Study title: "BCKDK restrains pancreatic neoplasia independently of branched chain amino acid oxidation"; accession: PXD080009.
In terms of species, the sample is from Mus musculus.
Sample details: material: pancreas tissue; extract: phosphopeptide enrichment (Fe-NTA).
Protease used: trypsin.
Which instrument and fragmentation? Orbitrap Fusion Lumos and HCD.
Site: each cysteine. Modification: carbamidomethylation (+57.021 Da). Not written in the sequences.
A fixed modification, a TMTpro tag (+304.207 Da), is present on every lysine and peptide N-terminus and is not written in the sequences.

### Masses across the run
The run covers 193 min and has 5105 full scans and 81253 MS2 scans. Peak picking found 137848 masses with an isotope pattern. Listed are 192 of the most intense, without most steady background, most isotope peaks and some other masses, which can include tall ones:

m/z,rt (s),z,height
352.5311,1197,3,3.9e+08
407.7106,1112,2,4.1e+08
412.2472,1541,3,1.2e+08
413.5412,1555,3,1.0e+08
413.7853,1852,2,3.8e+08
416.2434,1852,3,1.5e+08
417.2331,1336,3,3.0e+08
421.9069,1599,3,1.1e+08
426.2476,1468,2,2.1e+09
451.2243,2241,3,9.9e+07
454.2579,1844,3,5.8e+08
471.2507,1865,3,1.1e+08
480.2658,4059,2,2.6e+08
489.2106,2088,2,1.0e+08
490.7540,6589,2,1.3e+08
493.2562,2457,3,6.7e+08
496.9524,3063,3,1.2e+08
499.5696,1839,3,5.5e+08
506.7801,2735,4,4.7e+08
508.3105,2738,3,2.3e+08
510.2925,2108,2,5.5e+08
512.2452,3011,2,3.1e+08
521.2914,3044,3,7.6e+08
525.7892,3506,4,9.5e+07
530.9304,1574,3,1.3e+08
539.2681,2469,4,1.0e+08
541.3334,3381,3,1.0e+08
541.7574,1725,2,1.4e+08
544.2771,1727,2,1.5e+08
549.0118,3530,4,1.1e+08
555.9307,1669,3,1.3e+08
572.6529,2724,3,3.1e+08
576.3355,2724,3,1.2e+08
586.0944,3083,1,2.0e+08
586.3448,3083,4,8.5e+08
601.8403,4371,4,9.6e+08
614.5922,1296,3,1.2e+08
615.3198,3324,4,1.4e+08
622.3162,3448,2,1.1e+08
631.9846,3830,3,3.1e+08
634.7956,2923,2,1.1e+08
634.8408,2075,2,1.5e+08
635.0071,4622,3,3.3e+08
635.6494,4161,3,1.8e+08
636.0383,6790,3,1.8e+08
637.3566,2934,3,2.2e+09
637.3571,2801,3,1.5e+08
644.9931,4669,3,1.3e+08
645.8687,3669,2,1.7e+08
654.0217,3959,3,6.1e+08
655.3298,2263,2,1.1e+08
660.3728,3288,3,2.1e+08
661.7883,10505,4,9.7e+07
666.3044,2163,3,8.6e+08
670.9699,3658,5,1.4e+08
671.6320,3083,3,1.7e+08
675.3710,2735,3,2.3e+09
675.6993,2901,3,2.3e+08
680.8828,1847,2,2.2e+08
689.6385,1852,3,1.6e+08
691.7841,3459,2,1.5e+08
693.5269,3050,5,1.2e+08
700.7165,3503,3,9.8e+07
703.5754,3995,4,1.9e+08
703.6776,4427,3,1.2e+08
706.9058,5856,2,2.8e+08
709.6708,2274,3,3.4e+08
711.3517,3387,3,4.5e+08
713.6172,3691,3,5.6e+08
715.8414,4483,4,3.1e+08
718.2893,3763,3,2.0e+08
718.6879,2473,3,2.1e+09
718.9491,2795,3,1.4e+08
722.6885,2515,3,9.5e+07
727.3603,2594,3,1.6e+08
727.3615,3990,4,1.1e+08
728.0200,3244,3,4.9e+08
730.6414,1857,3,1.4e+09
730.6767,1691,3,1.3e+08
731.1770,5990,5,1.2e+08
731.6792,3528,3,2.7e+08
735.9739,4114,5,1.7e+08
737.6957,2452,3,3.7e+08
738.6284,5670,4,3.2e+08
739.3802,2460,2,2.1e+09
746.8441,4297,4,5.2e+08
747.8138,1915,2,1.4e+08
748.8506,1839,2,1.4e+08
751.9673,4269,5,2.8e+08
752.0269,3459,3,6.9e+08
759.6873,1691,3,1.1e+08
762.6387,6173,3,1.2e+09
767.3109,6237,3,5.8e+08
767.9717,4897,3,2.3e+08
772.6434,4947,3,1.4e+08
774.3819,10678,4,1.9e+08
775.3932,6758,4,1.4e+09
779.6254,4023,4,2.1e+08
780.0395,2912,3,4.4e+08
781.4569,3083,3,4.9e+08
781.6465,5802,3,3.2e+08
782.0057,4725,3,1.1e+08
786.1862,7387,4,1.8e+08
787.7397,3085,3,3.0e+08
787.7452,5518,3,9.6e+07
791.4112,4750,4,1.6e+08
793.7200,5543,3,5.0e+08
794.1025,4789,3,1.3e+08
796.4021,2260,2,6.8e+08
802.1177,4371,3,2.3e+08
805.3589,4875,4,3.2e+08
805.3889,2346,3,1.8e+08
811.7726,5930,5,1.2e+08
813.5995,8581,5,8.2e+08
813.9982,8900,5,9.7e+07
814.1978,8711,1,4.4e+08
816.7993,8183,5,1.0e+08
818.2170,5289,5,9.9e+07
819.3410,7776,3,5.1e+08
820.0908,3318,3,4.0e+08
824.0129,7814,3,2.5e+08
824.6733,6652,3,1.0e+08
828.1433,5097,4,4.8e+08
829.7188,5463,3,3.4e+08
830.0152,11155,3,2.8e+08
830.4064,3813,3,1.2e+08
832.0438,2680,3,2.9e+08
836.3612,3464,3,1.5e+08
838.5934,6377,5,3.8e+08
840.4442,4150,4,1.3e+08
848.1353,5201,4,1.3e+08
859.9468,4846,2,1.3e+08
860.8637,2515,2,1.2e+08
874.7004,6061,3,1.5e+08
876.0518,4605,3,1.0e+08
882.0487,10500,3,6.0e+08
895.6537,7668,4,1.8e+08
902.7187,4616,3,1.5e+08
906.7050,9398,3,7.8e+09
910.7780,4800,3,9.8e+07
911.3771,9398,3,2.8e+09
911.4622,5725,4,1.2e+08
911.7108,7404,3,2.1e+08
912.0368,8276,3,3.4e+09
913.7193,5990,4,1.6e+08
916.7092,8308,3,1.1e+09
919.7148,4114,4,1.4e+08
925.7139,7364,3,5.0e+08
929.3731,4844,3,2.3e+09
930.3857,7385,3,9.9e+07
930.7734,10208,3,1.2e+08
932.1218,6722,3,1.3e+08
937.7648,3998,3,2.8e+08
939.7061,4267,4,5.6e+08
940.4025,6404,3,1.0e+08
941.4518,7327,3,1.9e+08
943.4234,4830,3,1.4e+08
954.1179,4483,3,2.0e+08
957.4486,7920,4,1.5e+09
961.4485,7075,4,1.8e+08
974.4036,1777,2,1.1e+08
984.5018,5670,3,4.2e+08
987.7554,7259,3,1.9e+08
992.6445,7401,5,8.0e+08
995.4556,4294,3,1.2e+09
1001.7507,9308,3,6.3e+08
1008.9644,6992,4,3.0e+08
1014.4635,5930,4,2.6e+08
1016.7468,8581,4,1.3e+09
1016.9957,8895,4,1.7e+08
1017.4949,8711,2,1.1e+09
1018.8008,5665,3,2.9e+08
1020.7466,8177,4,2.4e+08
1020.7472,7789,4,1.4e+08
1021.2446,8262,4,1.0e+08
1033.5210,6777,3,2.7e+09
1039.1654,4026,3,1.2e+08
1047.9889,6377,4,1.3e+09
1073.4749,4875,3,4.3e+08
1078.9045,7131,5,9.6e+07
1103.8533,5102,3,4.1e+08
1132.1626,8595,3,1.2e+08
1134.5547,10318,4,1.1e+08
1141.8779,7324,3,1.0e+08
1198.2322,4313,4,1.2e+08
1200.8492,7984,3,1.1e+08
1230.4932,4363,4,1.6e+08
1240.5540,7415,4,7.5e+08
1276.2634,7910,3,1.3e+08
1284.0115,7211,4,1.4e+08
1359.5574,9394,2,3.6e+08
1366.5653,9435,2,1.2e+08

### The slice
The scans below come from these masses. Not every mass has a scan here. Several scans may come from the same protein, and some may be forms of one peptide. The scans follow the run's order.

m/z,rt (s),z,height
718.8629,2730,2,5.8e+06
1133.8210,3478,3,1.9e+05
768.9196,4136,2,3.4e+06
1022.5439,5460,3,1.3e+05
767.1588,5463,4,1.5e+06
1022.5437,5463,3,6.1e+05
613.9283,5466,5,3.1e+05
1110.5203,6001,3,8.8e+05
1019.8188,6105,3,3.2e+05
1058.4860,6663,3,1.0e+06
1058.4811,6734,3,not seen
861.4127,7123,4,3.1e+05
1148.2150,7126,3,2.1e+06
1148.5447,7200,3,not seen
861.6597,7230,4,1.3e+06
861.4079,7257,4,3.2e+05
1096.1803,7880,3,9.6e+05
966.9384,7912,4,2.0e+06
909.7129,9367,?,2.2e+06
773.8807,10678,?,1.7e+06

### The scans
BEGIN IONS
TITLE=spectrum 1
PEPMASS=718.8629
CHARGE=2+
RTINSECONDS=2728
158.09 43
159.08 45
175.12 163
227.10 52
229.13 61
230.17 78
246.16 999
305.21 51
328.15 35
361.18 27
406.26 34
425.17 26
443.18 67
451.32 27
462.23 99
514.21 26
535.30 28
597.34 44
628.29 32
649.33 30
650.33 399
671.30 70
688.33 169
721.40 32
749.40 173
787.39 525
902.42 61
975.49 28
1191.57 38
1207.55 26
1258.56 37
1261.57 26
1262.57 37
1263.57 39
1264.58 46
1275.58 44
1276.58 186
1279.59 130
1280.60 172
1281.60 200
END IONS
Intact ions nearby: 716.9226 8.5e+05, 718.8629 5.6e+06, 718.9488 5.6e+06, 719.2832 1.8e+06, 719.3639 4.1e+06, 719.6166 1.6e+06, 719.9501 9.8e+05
Match: TEDVPETDAR
Confidence in the match: 99%
Labelled peaks: 158.09 [y1-17]; 175.12 [y1]; 227.10 [int PE]; 229.13 [y2-17]; 246.16 [y2]; 305.21 [tag ion]; 328.15 [int PET]; 361.18 [y3]; 406.26 [b1]; 443.18 [int PETD]; 462.23 [y4]; 514.21 [int PETDA]; 535.30 [b2]; 650.33 [b3]; 671.30 [y6-17]; 688.33 [y6]; 721.40 [a4]; 749.40 [b4]; 787.39 [y7]; 902.42 [y8]; 975.49 [b6]; 1191.57 [b8]

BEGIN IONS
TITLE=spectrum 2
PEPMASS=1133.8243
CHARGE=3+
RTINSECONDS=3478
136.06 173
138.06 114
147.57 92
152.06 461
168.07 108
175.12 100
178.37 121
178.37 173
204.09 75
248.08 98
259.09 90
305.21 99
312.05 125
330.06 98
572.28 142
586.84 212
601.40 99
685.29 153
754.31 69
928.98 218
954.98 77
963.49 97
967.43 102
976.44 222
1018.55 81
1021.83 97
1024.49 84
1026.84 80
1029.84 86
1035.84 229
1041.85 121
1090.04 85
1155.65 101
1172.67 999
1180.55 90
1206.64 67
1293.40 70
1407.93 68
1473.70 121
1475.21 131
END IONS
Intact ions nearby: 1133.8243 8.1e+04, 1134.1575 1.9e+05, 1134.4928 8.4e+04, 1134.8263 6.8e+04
Match: none found

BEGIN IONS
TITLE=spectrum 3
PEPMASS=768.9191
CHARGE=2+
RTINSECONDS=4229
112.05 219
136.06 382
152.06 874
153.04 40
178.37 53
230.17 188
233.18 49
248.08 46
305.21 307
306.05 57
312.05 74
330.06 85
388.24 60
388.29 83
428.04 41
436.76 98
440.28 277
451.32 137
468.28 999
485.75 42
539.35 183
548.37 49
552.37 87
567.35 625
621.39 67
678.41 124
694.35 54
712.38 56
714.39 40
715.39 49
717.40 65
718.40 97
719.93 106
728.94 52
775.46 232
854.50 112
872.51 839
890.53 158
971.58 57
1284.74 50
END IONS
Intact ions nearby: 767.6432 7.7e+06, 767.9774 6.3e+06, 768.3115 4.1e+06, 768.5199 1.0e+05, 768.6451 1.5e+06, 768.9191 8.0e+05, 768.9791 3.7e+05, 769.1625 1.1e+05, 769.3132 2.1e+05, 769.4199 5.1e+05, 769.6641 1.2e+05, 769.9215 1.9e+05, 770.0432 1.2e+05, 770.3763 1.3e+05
Match: YVPPGS[Phospho]TK
Confidence in the match: 95%
Labelled peaks: 305.21 [tag ion]; 388.24 [y5-98(2+)]; 436.76 [y6-98(2+)]; 440.28 [a1]; 451.32 [y1]; 468.28 [b1]; 485.75 [y6(2+)]; 539.35 [a2]; 552.37 [y2]; 567.35 [b2]; 621.39 [y3-98]; 678.41 [y4-98]; 719.93 [p-98(2+)]; 775.46 [y5-98]; 872.51 [y6-98]; 971.58 [y7-98]

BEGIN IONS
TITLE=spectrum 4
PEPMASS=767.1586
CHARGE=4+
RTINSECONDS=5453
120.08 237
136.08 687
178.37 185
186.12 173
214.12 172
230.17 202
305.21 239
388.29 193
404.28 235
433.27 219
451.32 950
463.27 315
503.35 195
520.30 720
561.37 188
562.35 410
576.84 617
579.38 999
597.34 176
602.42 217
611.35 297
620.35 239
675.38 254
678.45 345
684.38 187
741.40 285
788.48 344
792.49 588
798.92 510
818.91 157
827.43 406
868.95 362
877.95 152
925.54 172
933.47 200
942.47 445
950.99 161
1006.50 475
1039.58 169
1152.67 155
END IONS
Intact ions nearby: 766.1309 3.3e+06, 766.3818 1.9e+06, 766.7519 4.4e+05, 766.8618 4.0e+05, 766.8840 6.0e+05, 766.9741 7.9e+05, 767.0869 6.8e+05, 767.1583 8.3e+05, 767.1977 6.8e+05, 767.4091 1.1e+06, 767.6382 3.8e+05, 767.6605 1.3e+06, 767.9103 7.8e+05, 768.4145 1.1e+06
Match: VVVGEHNLSQNDGTEQYVNVQK
Confidence in the match: 99%
Labelled peaks: 136.08 [Imm-Y]; 186.12 [int VN-28]; 214.12 [int VN]; 305.21 [tag ion]; 404.28 [b1]; 451.32 [y1]; 463.27 [b6(2+)]; 503.35 [b2]; 520.30 [b7(2+)]; 561.37 [y2-18]; 562.35 [y2-17]; 576.84 [b8(2+)]; 579.38 [y2]; 602.42 [b3]; 611.35 [b9-18(2+)]; 620.35 [b9(2+)]; 675.38 [b10-18(2+)]; 678.45 [y3]; 684.38 [b10(2+)]; 741.40 [b11(2+)]; 788.48 [b5]; 792.49 [y4]; 798.92 [b12(2+)]; 818.91 [b13-17(2+)]; 827.43 [b13(2+)]; 868.95 [b14-18(2+)]; 877.95 [b14(2+)]; 925.54 [b6]; 933.47 [b15-18(2+)]; 942.47 [b15(2+)]; 1006.50 [b16(2+)]; 1039.58 [b7]; 1152.67 [b8]

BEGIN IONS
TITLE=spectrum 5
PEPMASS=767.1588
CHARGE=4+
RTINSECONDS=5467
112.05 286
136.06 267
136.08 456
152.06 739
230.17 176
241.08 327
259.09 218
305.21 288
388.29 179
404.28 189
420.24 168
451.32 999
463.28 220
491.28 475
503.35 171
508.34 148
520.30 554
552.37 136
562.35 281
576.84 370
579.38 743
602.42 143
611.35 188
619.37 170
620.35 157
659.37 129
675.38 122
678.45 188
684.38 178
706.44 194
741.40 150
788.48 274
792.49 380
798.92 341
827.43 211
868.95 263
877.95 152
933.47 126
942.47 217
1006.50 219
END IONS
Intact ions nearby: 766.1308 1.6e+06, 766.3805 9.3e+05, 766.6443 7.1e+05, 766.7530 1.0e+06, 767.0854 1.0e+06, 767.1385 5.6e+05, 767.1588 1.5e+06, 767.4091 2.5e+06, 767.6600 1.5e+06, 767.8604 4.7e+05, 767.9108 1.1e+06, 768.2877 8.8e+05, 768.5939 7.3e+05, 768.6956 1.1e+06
The same precursor as scan 4 and at about the same time. Shared peaks include that scan's b13(2+), b14(2+), b15(2+), b16(2+), y1, y2, y3 and y4.
Match: VVVGEHNLSQNDGTEQYVNVQK
Confidence in the match: 99%
Labelled peaks: 136.08 [Imm-Y]; 305.21 [tag ion]; 404.28 [b1]; 451.32 [y1]; 463.28 [b6(2+)]; 503.35 [b2]; 520.30 [b7(2+)]; 562.35 [y2-17]; 576.84 [b8(2+)]; 579.38 [y2]; 602.42 [b3]; 611.35 [b9-18(2+)]; 620.35 [b9(2+)]; 675.38 [b10-18(2+)]; 678.45 [y3]; 684.38 [b10(2+)]; 741.40 [b11(2+)]; 788.48 [b5]; 792.49 [y4]; 798.92 [b12(2+)]; 827.43 [b13(2+)]; 868.95 [b14-18(2+)]; 877.95 [b14(2+)]; 933.47 [b15-18(2+)]; 942.47 [b15(2+)]; 1006.50 [b16(2+)]

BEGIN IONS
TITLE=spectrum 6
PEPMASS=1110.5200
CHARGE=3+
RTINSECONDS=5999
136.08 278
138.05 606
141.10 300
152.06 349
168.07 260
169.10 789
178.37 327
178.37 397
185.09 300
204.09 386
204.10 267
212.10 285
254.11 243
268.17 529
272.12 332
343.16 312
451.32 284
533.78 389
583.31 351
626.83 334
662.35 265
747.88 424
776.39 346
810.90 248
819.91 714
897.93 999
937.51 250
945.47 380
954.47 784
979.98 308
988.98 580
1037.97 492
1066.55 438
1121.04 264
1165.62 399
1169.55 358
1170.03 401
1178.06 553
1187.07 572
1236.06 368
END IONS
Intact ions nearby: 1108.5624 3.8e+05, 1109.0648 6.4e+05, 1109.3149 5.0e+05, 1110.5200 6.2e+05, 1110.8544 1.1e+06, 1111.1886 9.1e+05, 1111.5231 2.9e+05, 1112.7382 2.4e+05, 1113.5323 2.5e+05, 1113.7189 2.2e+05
Match: RSPYEEVSAGNGSSS[Phospho]LSYTNPAVVTTSAN
Confidence in the match: 45%
Could also be: RSPYEEVSAGNGSS[Phospho]SLSYTNPAVVTTSAN (30%); RSPYEEVSAGNGS[Phospho]SSLSYTNPAVVTTSAN (15%)
The peaks do not settle the modification site.
Labelled peaks under the best match: 136.08 [Imm-Y]; 141.10 [int PA-28]; 169.10 [int PA]; 185.09 [int SP]; 204.10 [y2]; 212.10 [int NP]; 268.17 [int PAV]; 533.78 [b6(2+)]; 583.31 [b7(2+)]; 626.83 [b8(2+)]; 662.35 [b9(2+)]; 747.88 [b11(2+)]; 776.39 [b12(2+)]; 810.90 [b13-18(2+)]; 819.91 [b13(2+)]; 897.93 [b15-98(2+)]; 937.51 [b5]; 954.47 [b16-98(2+)]; 1037.97 [b17-18(2+)]; 1066.55 [b6]; 1165.62 [b7]; 1170.03 [b19-18(2+)]; 1187.07 [b20-98(2+)]; 1236.06 [b20(2+)]

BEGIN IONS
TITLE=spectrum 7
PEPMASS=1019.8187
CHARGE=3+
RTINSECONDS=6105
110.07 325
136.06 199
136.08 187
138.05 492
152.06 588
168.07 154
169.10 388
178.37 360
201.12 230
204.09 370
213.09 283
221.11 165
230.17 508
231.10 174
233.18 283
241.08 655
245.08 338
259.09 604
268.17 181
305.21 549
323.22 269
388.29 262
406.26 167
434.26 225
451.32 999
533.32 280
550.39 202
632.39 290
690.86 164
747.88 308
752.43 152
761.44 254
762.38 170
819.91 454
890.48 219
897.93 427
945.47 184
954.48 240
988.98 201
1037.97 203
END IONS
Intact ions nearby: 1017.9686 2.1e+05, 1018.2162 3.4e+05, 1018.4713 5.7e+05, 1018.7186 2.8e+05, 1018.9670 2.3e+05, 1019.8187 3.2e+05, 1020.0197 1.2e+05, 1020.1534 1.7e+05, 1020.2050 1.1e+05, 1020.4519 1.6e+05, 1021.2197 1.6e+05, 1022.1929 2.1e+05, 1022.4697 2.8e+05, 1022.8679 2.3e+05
Match: RSPYEEVSAGNGSSS[Phospho]LSYTNPAVVTT
Confidence in the match: 25%
Could also be: RSPYEEVSAGNGSS[Phospho]SLSYTNPAVVTT (15%); RSPYEEVSAGNGSSSLS[Phospho]YTNPAVVTT (5%); RSPYEEVSAGNGSSSLSY[Phospho]TNPAVVTT (5%); anything else (50%)
The peaks do not settle the modification site.
Labelled peaks under the best match: 136.08 [Imm-Y]; 221.11 [y2]; 305.21 [tag ion]; 690.86 [b10(2+)]; 747.88 [b11(2+)]; 819.91 [b13(2+)]; 897.93 [b15-98(2+)]; 954.48 [b16-98(2+)]; 1037.97 [b17-18(2+)]

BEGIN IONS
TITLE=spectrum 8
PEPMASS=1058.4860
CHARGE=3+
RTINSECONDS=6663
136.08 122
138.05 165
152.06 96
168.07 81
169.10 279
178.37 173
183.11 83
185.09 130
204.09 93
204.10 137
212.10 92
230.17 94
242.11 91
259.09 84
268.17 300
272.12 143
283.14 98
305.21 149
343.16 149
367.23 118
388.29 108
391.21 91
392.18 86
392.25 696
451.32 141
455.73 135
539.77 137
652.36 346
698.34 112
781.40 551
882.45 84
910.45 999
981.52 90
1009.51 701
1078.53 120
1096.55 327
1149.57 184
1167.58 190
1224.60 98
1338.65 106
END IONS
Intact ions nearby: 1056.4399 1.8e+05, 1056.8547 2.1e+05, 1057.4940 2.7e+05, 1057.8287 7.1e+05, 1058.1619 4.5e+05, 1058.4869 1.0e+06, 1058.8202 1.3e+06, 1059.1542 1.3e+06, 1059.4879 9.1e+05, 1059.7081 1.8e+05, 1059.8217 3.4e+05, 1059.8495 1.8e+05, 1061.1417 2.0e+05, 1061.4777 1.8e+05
Match: SPYEEVSAGNGSSSLSYTNPAVVT[Phospho]TSAN
Confidence in the match: 15%
Could also be: SPYEEVSAGNGSSSLS[Phospho]YTNPAVVTTSAN (15%); SPYEEVSAGNGSSS[Phospho]LSYTNPAVVTTSAN (10%); SPYEEVSAGNGSSSLSYT[Phospho]NPAVVTTSAN (10%); anything else (50%)
The peaks do not settle the modification site.
Labelled peaks under the best match: 136.08 [Imm-Y]; 169.10 [int PA]; 204.10 [y2]; 212.10 [int NP]; 259.09 [int EE]; 268.17 [int PAV]; 283.14 [int NPA]; 305.21 [tag ion]; 367.23 [int PAVV]; 392.18 [y4]; 392.25 [b1]; 652.36 [b3]; 781.40 [b4]; 882.45 [a5]; 910.45 [b5]; 981.52 [a6]; 1009.51 [b6]; 1078.53 [b7-18]; 1096.55 [b7]; 1149.57 [b8-18]; 1167.58 [b8]; 1224.60 [b9]; 1338.65 [b10]

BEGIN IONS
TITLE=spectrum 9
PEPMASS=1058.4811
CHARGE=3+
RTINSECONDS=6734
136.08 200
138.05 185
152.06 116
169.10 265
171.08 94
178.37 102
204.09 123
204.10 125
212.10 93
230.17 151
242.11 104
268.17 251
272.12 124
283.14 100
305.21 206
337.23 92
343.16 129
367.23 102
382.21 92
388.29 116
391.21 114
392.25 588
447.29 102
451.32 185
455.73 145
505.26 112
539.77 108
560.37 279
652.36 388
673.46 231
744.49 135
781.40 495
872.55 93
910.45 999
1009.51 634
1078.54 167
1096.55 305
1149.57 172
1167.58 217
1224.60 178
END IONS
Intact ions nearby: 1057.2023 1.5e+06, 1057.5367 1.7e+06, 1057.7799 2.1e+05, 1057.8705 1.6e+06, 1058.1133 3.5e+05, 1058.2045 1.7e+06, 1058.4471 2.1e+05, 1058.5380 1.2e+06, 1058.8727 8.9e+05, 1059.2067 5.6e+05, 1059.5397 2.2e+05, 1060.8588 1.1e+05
Match: SPYEEVSAGNGSSSLSYTNPAVVTTS[Phospho]AN
Confidence in the match: 20%
Could also be: SPYEEVSAGNGSSSLSYTNPAVVT[Phospho]TSAN (20%); SPYEEVSAGNGSSSLSYTNPAVVTT[Phospho]SAN (10%); SPYEEVSAGNGSSSLS[Phospho]YTNPAVVTTSAN (10%); anything else (40%)
The peaks do not settle the modification site.
Labelled peaks under the best match: 136.08 [Imm-Y]; 169.10 [int PA]; 204.10 [y2]; 212.10 [int NP]; 268.17 [int PAV]; 283.14 [int NPA]; 305.21 [tag ion]; 367.23 [int PAVV]; 382.21 [int NPAV]; 392.25 [b1]; 652.36 [b3]; 781.40 [b4]; 910.45 [b5]; 1009.51 [b6]; 1078.54 [b7-18]; 1096.55 [b7]; 1149.57 [b8-18]; 1167.58 [b8]; 1224.60 [b9]

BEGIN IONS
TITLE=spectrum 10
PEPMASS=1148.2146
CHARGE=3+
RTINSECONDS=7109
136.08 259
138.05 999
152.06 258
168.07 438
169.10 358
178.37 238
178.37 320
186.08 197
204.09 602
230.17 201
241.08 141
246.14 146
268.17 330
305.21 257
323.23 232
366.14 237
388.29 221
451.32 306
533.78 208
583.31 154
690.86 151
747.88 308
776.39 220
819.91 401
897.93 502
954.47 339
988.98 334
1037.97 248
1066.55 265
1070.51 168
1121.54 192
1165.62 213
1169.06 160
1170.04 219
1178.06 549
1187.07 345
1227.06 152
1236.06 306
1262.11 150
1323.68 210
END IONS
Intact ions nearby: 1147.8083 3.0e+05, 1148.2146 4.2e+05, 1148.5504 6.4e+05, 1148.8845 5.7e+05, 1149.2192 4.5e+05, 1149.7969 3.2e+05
Match: RSPYEEVSAGNGSSS[Phospho]LSYTNPAVVTTSANL
Confidence in the match: 55%
Could also be: RSPYEEVSAGNGSS[Phospho]SLSYTNPAVVTTSANL (30%); anything else (15%)
The peaks do not settle the modification site.
Labelled peaks under the best match: 136.08 [Imm-Y]; 169.10 [int PA]; 246.14 [y2]; 268.17 [int PAV]; 305.21 [tag ion]; 533.78 [b6(2+)]; 583.31 [b7(2+)]; 690.86 [b10(2+)]; 747.88 [b11(2+)]; 776.39 [b12(2+)]; 819.91 [b13(2+)]; 897.93 [b15-98(2+)]; 954.47 [b16-98(2+)]; 1037.97 [b17-18(2+)]; 1066.55 [b6]; 1165.62 [b7]; 1170.04 [b19-18(2+)]; 1187.07 [b20-98(2+)]; 1227.06 [b20-18(2+)]; 1236.06 [b20(2+)]; 1323.68 [b9]

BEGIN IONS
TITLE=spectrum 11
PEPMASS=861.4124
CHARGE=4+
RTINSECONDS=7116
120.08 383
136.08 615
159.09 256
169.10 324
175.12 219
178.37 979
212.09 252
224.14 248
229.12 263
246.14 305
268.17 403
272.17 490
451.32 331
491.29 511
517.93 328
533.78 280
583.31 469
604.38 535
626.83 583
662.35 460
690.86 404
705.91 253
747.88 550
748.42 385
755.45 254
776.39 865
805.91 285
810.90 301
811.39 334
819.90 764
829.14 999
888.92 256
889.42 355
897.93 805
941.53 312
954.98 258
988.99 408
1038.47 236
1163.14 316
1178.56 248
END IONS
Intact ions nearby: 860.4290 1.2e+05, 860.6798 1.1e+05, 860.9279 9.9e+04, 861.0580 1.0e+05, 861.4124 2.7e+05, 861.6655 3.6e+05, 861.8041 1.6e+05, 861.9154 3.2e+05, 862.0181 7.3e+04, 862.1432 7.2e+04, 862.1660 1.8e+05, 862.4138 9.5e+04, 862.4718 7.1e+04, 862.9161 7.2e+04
Match: RSPYEEVSAGNGSSSLSY[Phospho]TNPAVVTTSANL
Confidence in the match: 30%
Could also be: RSPYEEVSAGNGSSS[Phospho]LSYTNPAVVTTSANL (20%); RSPYEEVSAGNGS[Phospho]SSLSYTNPAVVTTSANL (15%); RSPYEEVSAGNGSS[Phospho]SLSYTNPAVVTTSANL (15%); anything else (20%)
The peaks do not settle the modification site.
Labelled peaks under the best match: 136.08 [Imm-Y]; 169.10 [int PA]; 229.12 [y2-17]; 246.14 [y2]; 268.17 [int PAV]; 533.78 [b6(2+)]; 583.31 [b7(2+)]; 626.83 [b8(2+)]; 662.35 [b9(2+)]; 690.86 [b10(2+)]; 747.88 [b11(2+)]; 776.39 [b12(2+)]; 810.90 [b13-18(2+)]; 811.39 [b13-17(2+)]; 819.90 [b13(2+)]; 897.93 [b15-18(2+)]

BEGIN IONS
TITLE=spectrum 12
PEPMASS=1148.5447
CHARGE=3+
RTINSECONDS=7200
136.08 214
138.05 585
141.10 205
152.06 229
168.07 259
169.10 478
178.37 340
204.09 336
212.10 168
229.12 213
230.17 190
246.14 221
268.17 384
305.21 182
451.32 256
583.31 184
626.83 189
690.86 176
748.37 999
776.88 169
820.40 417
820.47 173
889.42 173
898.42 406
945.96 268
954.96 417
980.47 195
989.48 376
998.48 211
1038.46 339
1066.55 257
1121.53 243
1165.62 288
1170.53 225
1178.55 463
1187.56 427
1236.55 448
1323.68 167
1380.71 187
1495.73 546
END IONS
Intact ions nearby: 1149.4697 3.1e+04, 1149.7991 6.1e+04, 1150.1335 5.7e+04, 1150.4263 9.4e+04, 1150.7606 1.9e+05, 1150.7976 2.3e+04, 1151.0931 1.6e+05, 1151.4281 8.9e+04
Match: RSPYEEVSAGN[Deamidated]GSS[Phospho]SLSYTNPAVVTTSANL
Confidence in the match: 90%
Labelled peaks: 136.08 [Imm-Y]; 141.10 [int PA-28]; 169.10 [int PA]; 212.10 [int NP]; 229.12 [y2-17]; 246.14 [y2]; 268.17 [int PAV]; 305.21 [tag ion]; 583.31 [b7(2+)]; 626.83 [b8(2+)]; 690.86 [b10(2+)]; 748.37 [b11(2+)]; 776.88 [b12(2+)]; 820.40 [b13(2+)]; 898.42 [b15-98(2+)]; 954.96 [b16-98(2+)]; 998.48 [b17-98(2+)]; 1038.46 [b17-18(2+)]; 1066.55 [b6]; 1165.62 [b7]; 1170.53 [b19-18(2+)]; 1187.56 [b20-98(2+)]; 1236.55 [b20(2+)]; 1323.68 [b9]; 1380.71 [b10]; 1495.73 [b11]

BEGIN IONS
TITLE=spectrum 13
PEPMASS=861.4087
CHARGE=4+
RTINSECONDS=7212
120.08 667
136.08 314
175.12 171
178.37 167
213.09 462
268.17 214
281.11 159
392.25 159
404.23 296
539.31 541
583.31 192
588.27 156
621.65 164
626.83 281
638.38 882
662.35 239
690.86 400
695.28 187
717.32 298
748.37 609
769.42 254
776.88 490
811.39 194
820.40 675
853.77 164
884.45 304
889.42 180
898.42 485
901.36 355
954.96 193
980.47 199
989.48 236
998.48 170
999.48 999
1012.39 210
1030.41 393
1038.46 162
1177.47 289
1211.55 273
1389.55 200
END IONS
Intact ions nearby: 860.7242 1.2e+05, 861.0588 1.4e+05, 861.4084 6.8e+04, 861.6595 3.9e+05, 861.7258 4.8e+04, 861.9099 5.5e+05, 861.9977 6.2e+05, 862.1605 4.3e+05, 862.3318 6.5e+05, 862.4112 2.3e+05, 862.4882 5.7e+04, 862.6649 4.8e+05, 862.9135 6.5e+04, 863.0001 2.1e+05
Match: RSPYEEVSAGNGSSSLSY[Phospho]TNPAVVTTSANL
Confidence in the match: 15%
Could also be: RSPYEEVSAGNGSSSLSYTNPAVVTTS[Phospho]ANL (15%); RSPYEEVSAGNGSSSLS[Phospho]YTNPAVVTTSANL (5%); RSPYEEVSAGNGSSS[Phospho]LSYTNPAVVTTSANL (5%); anything else (60%)
The peaks do not settle the modification site.
Labelled peaks under the best match: 136.08 [Imm-Y]; 583.31 [b7(2+)]; 626.83 [b8(2+)]; 662.35 [b9(2+)]; 690.86 [b10(2+)]; 811.39 [b13-17(2+)]; 898.42 [b15-17(2+)]; 954.96 [b16-17(2+)]; 998.48 [b17-17(2+)]

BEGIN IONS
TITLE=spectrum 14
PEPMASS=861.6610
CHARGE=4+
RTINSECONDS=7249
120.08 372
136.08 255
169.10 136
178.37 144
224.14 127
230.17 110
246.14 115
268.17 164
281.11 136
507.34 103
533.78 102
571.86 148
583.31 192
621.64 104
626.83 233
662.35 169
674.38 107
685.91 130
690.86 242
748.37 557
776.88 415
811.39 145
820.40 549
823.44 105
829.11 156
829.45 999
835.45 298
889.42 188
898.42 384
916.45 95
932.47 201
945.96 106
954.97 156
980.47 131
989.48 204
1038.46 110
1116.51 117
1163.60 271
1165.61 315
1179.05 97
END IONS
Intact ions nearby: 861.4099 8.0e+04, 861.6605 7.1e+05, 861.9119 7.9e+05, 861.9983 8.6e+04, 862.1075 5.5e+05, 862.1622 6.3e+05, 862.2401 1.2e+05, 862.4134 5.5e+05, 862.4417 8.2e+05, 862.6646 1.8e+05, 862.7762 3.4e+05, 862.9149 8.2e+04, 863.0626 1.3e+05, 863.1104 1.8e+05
Same neutral mass as scan 12, in a different charge state. The peaks in common include that scan's b7, b7(2+), b8(2+), b10(2+), b11(2+), b12(2+), b13(2+) and y2.
Match: RSPYEEVSAGN[Deamidated]GSS[Phospho]SLSYTNPAVVTTSANL
Confidence in the match: 90%
Labelled peaks: 136.08 [Imm-Y]; 169.10 [int PA]; 246.14 [y2]; 268.17 [int PAV]; 533.78 [b6(2+)]; 583.31 [b7(2+)]; 626.83 [b8(2+)]; 662.35 [b9(2+)]; 690.86 [b10(2+)]; 748.37 [b11(2+)]; 776.88 [b12(2+)]; 811.39 [b13-18(2+)]; 820.40 [b13(2+)]; 898.42 [b15-98(2+)]; 954.97 [b16-98(2+)]; 1038.46 [b17-18(2+)]; 1165.61 [b7]

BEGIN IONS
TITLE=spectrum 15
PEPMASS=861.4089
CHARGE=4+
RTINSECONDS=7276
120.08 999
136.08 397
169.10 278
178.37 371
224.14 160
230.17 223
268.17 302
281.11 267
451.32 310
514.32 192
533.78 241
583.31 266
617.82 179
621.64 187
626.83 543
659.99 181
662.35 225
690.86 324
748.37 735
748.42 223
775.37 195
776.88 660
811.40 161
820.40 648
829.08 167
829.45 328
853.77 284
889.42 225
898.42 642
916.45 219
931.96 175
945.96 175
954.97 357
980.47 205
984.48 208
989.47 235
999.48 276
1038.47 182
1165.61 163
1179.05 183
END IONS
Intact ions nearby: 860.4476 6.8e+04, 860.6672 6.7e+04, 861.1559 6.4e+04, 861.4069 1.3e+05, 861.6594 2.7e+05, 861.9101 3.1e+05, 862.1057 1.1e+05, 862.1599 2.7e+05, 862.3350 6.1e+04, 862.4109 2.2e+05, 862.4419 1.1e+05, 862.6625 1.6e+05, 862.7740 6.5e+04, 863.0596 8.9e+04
Match: RSPYEEVSAGNGSSSLSY[Phospho]TNPAVVTTSANL
Confidence in the match: 15%
Could also be: RSPYEEVSAGNGSSSLSYTNPAVVTTS[Phospho]ANL (10%); RSPYEEVSAGNGSSSLS[Phospho]YTNPAVVTTSANL (5%); RSPYEEVSAGNGSSS[Phospho]LSYTNPAVVTTSANL (5%); anything else (65%)
The peaks do not settle the modification site.
Labelled peaks under the best match: 136.08 [Imm-Y]; 268.17 [int PAV]; 533.78 [b6(2+)]; 583.31 [b7(2+)]; 617.82 [b8-18(2+)]; 626.83 [b8(2+)]; 662.35 [b9(2+)]; 690.86 [b10(2+)]; 811.40 [b13-17(2+)]; 898.42 [b15-17(2+)]; 954.97 [b16-17(2+)]

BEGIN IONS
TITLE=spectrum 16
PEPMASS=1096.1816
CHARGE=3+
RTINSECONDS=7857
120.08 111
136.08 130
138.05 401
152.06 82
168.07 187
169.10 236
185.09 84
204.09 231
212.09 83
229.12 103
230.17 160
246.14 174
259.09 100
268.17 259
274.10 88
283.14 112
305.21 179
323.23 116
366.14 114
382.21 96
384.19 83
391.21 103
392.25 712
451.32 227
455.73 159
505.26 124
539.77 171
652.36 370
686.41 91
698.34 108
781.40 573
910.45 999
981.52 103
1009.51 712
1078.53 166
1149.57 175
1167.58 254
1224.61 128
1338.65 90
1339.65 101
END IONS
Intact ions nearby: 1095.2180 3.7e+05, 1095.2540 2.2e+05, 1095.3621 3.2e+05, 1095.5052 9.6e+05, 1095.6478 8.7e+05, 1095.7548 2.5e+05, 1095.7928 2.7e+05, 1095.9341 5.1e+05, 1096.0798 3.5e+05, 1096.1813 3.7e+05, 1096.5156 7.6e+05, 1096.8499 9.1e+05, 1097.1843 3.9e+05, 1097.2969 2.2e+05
Match: SPYEEVSAGNGSSSLS[Phospho]YTNPAVVTTSANL
Confidence in the match: 15%
Could also be: SPYEEVSAGNGSSS[Phospho]LSYTNPAVVTTSANL (10%); SPYEEVSAGNGSS[Phospho]SLSYTNPAVVTTSANL (10%); SPYEEVSAGNGSSSLSYTNPAVVTTS[Phospho]ANL (10%); anything else (55%)
The peaks do not settle the modification site.
Labelled peaks under the best match: 136.08 [Imm-Y]; 169.10 [int PA]; 229.12 [y2-17]; 246.14 [y2]; 259.09 [int EE]; 268.17 [int PAV]; 283.14 [int NPA]; 305.21 [tag ion]; 382.21 [int NPAV]; 384.19 [int TNPA]; 392.25 [b1]; 505.26 [y5]; 652.36 [b3]; 781.40 [b4]; 910.45 [b5]; 981.52 [a6]; 1009.51 [b6]; 1078.53 [b7-18]; 1149.57 [b8-18]; 1167.58 [b8]; 1224.61 [b9]; 1338.65 [b10]; 1339.65 [b10 13C]

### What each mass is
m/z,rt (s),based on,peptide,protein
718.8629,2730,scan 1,TEDVPETDAR,Cela1
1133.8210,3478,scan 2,unassigned,-
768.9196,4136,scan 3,YVPPGS[Phospho]TK,Muc1
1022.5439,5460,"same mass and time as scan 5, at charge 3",VVVGEHNLSQNDGTEQYVNVQK,Cela1
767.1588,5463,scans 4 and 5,VVVGEHNLSQNDGTEQYVNVQK,Cela1
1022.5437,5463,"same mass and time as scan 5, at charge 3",VVVGEHNLSQNDGTEQYVNVQK,Cela1
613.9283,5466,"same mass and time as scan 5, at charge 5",VVVGEHNLSQNDGTEQYVNVQK,Cela1
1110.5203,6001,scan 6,RSPYEEVSAGNGSSS[Phospho]LSYTNPAVVTTSAN (site uncertain),Muc1
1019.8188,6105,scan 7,RSPYEEVSAGNGSSS[Phospho]LSYTNPAVVTT (only a guess),"Muc1, if the peptide is right"
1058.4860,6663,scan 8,SPYEEVSAGNGSSSLSYTNPAVVT[Phospho]TSAN (only a guess),"Muc1, if the peptide is right"
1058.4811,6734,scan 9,SPYEEVSAGNGSSSLSYTNPAVVTTS[Phospho]AN (only a guess),"Muc1, if the peptide is right"
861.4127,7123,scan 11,RSPYEEVSAGNGSSSLSY[Phospho]TNPAVVTTSANL (site uncertain),Muc1
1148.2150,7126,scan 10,RSPYEEVSAGNGSSS[Phospho]LSYTNPAVVTTSANL (site uncertain),Muc1
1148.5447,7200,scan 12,RSPYEEVSAGN[Deamidated]GSS[Phospho]SLSYTNPAVVTTSANL,Muc1
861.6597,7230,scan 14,RSPYEEVSAGN[Deamidated]GSS[Phospho]SLSYTNPAVVTTSANL,Muc1
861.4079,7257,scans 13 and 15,RSPYEEVSAGNGSSSLSY[Phospho]TNPAVVTTSANL (only a guess),"Muc1, if the peptide is right"
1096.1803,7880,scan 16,SPYEEVSAGNGSSSLS[Phospho]YTNPAVVTTSANL (only a guess),"Muc1, if the peptide is right"
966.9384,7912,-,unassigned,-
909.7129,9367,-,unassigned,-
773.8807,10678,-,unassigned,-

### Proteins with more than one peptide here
- Scans 1, 4 and 5: 2 peptides of Chymotrypsin-like elastase family member 1 (Cela1, Q91X79). These scans cover residues 17-26 and 81-102 of its 266 residues.
- Scans 3, 6, 10, 11, 12 and 14: 3 peptides of Mucin-1 (Muc1, Q02496). These scans cover residues 593-630 of its 630 residues. Scans 7, 8, 9, 13, 15 and 16 may belong here too.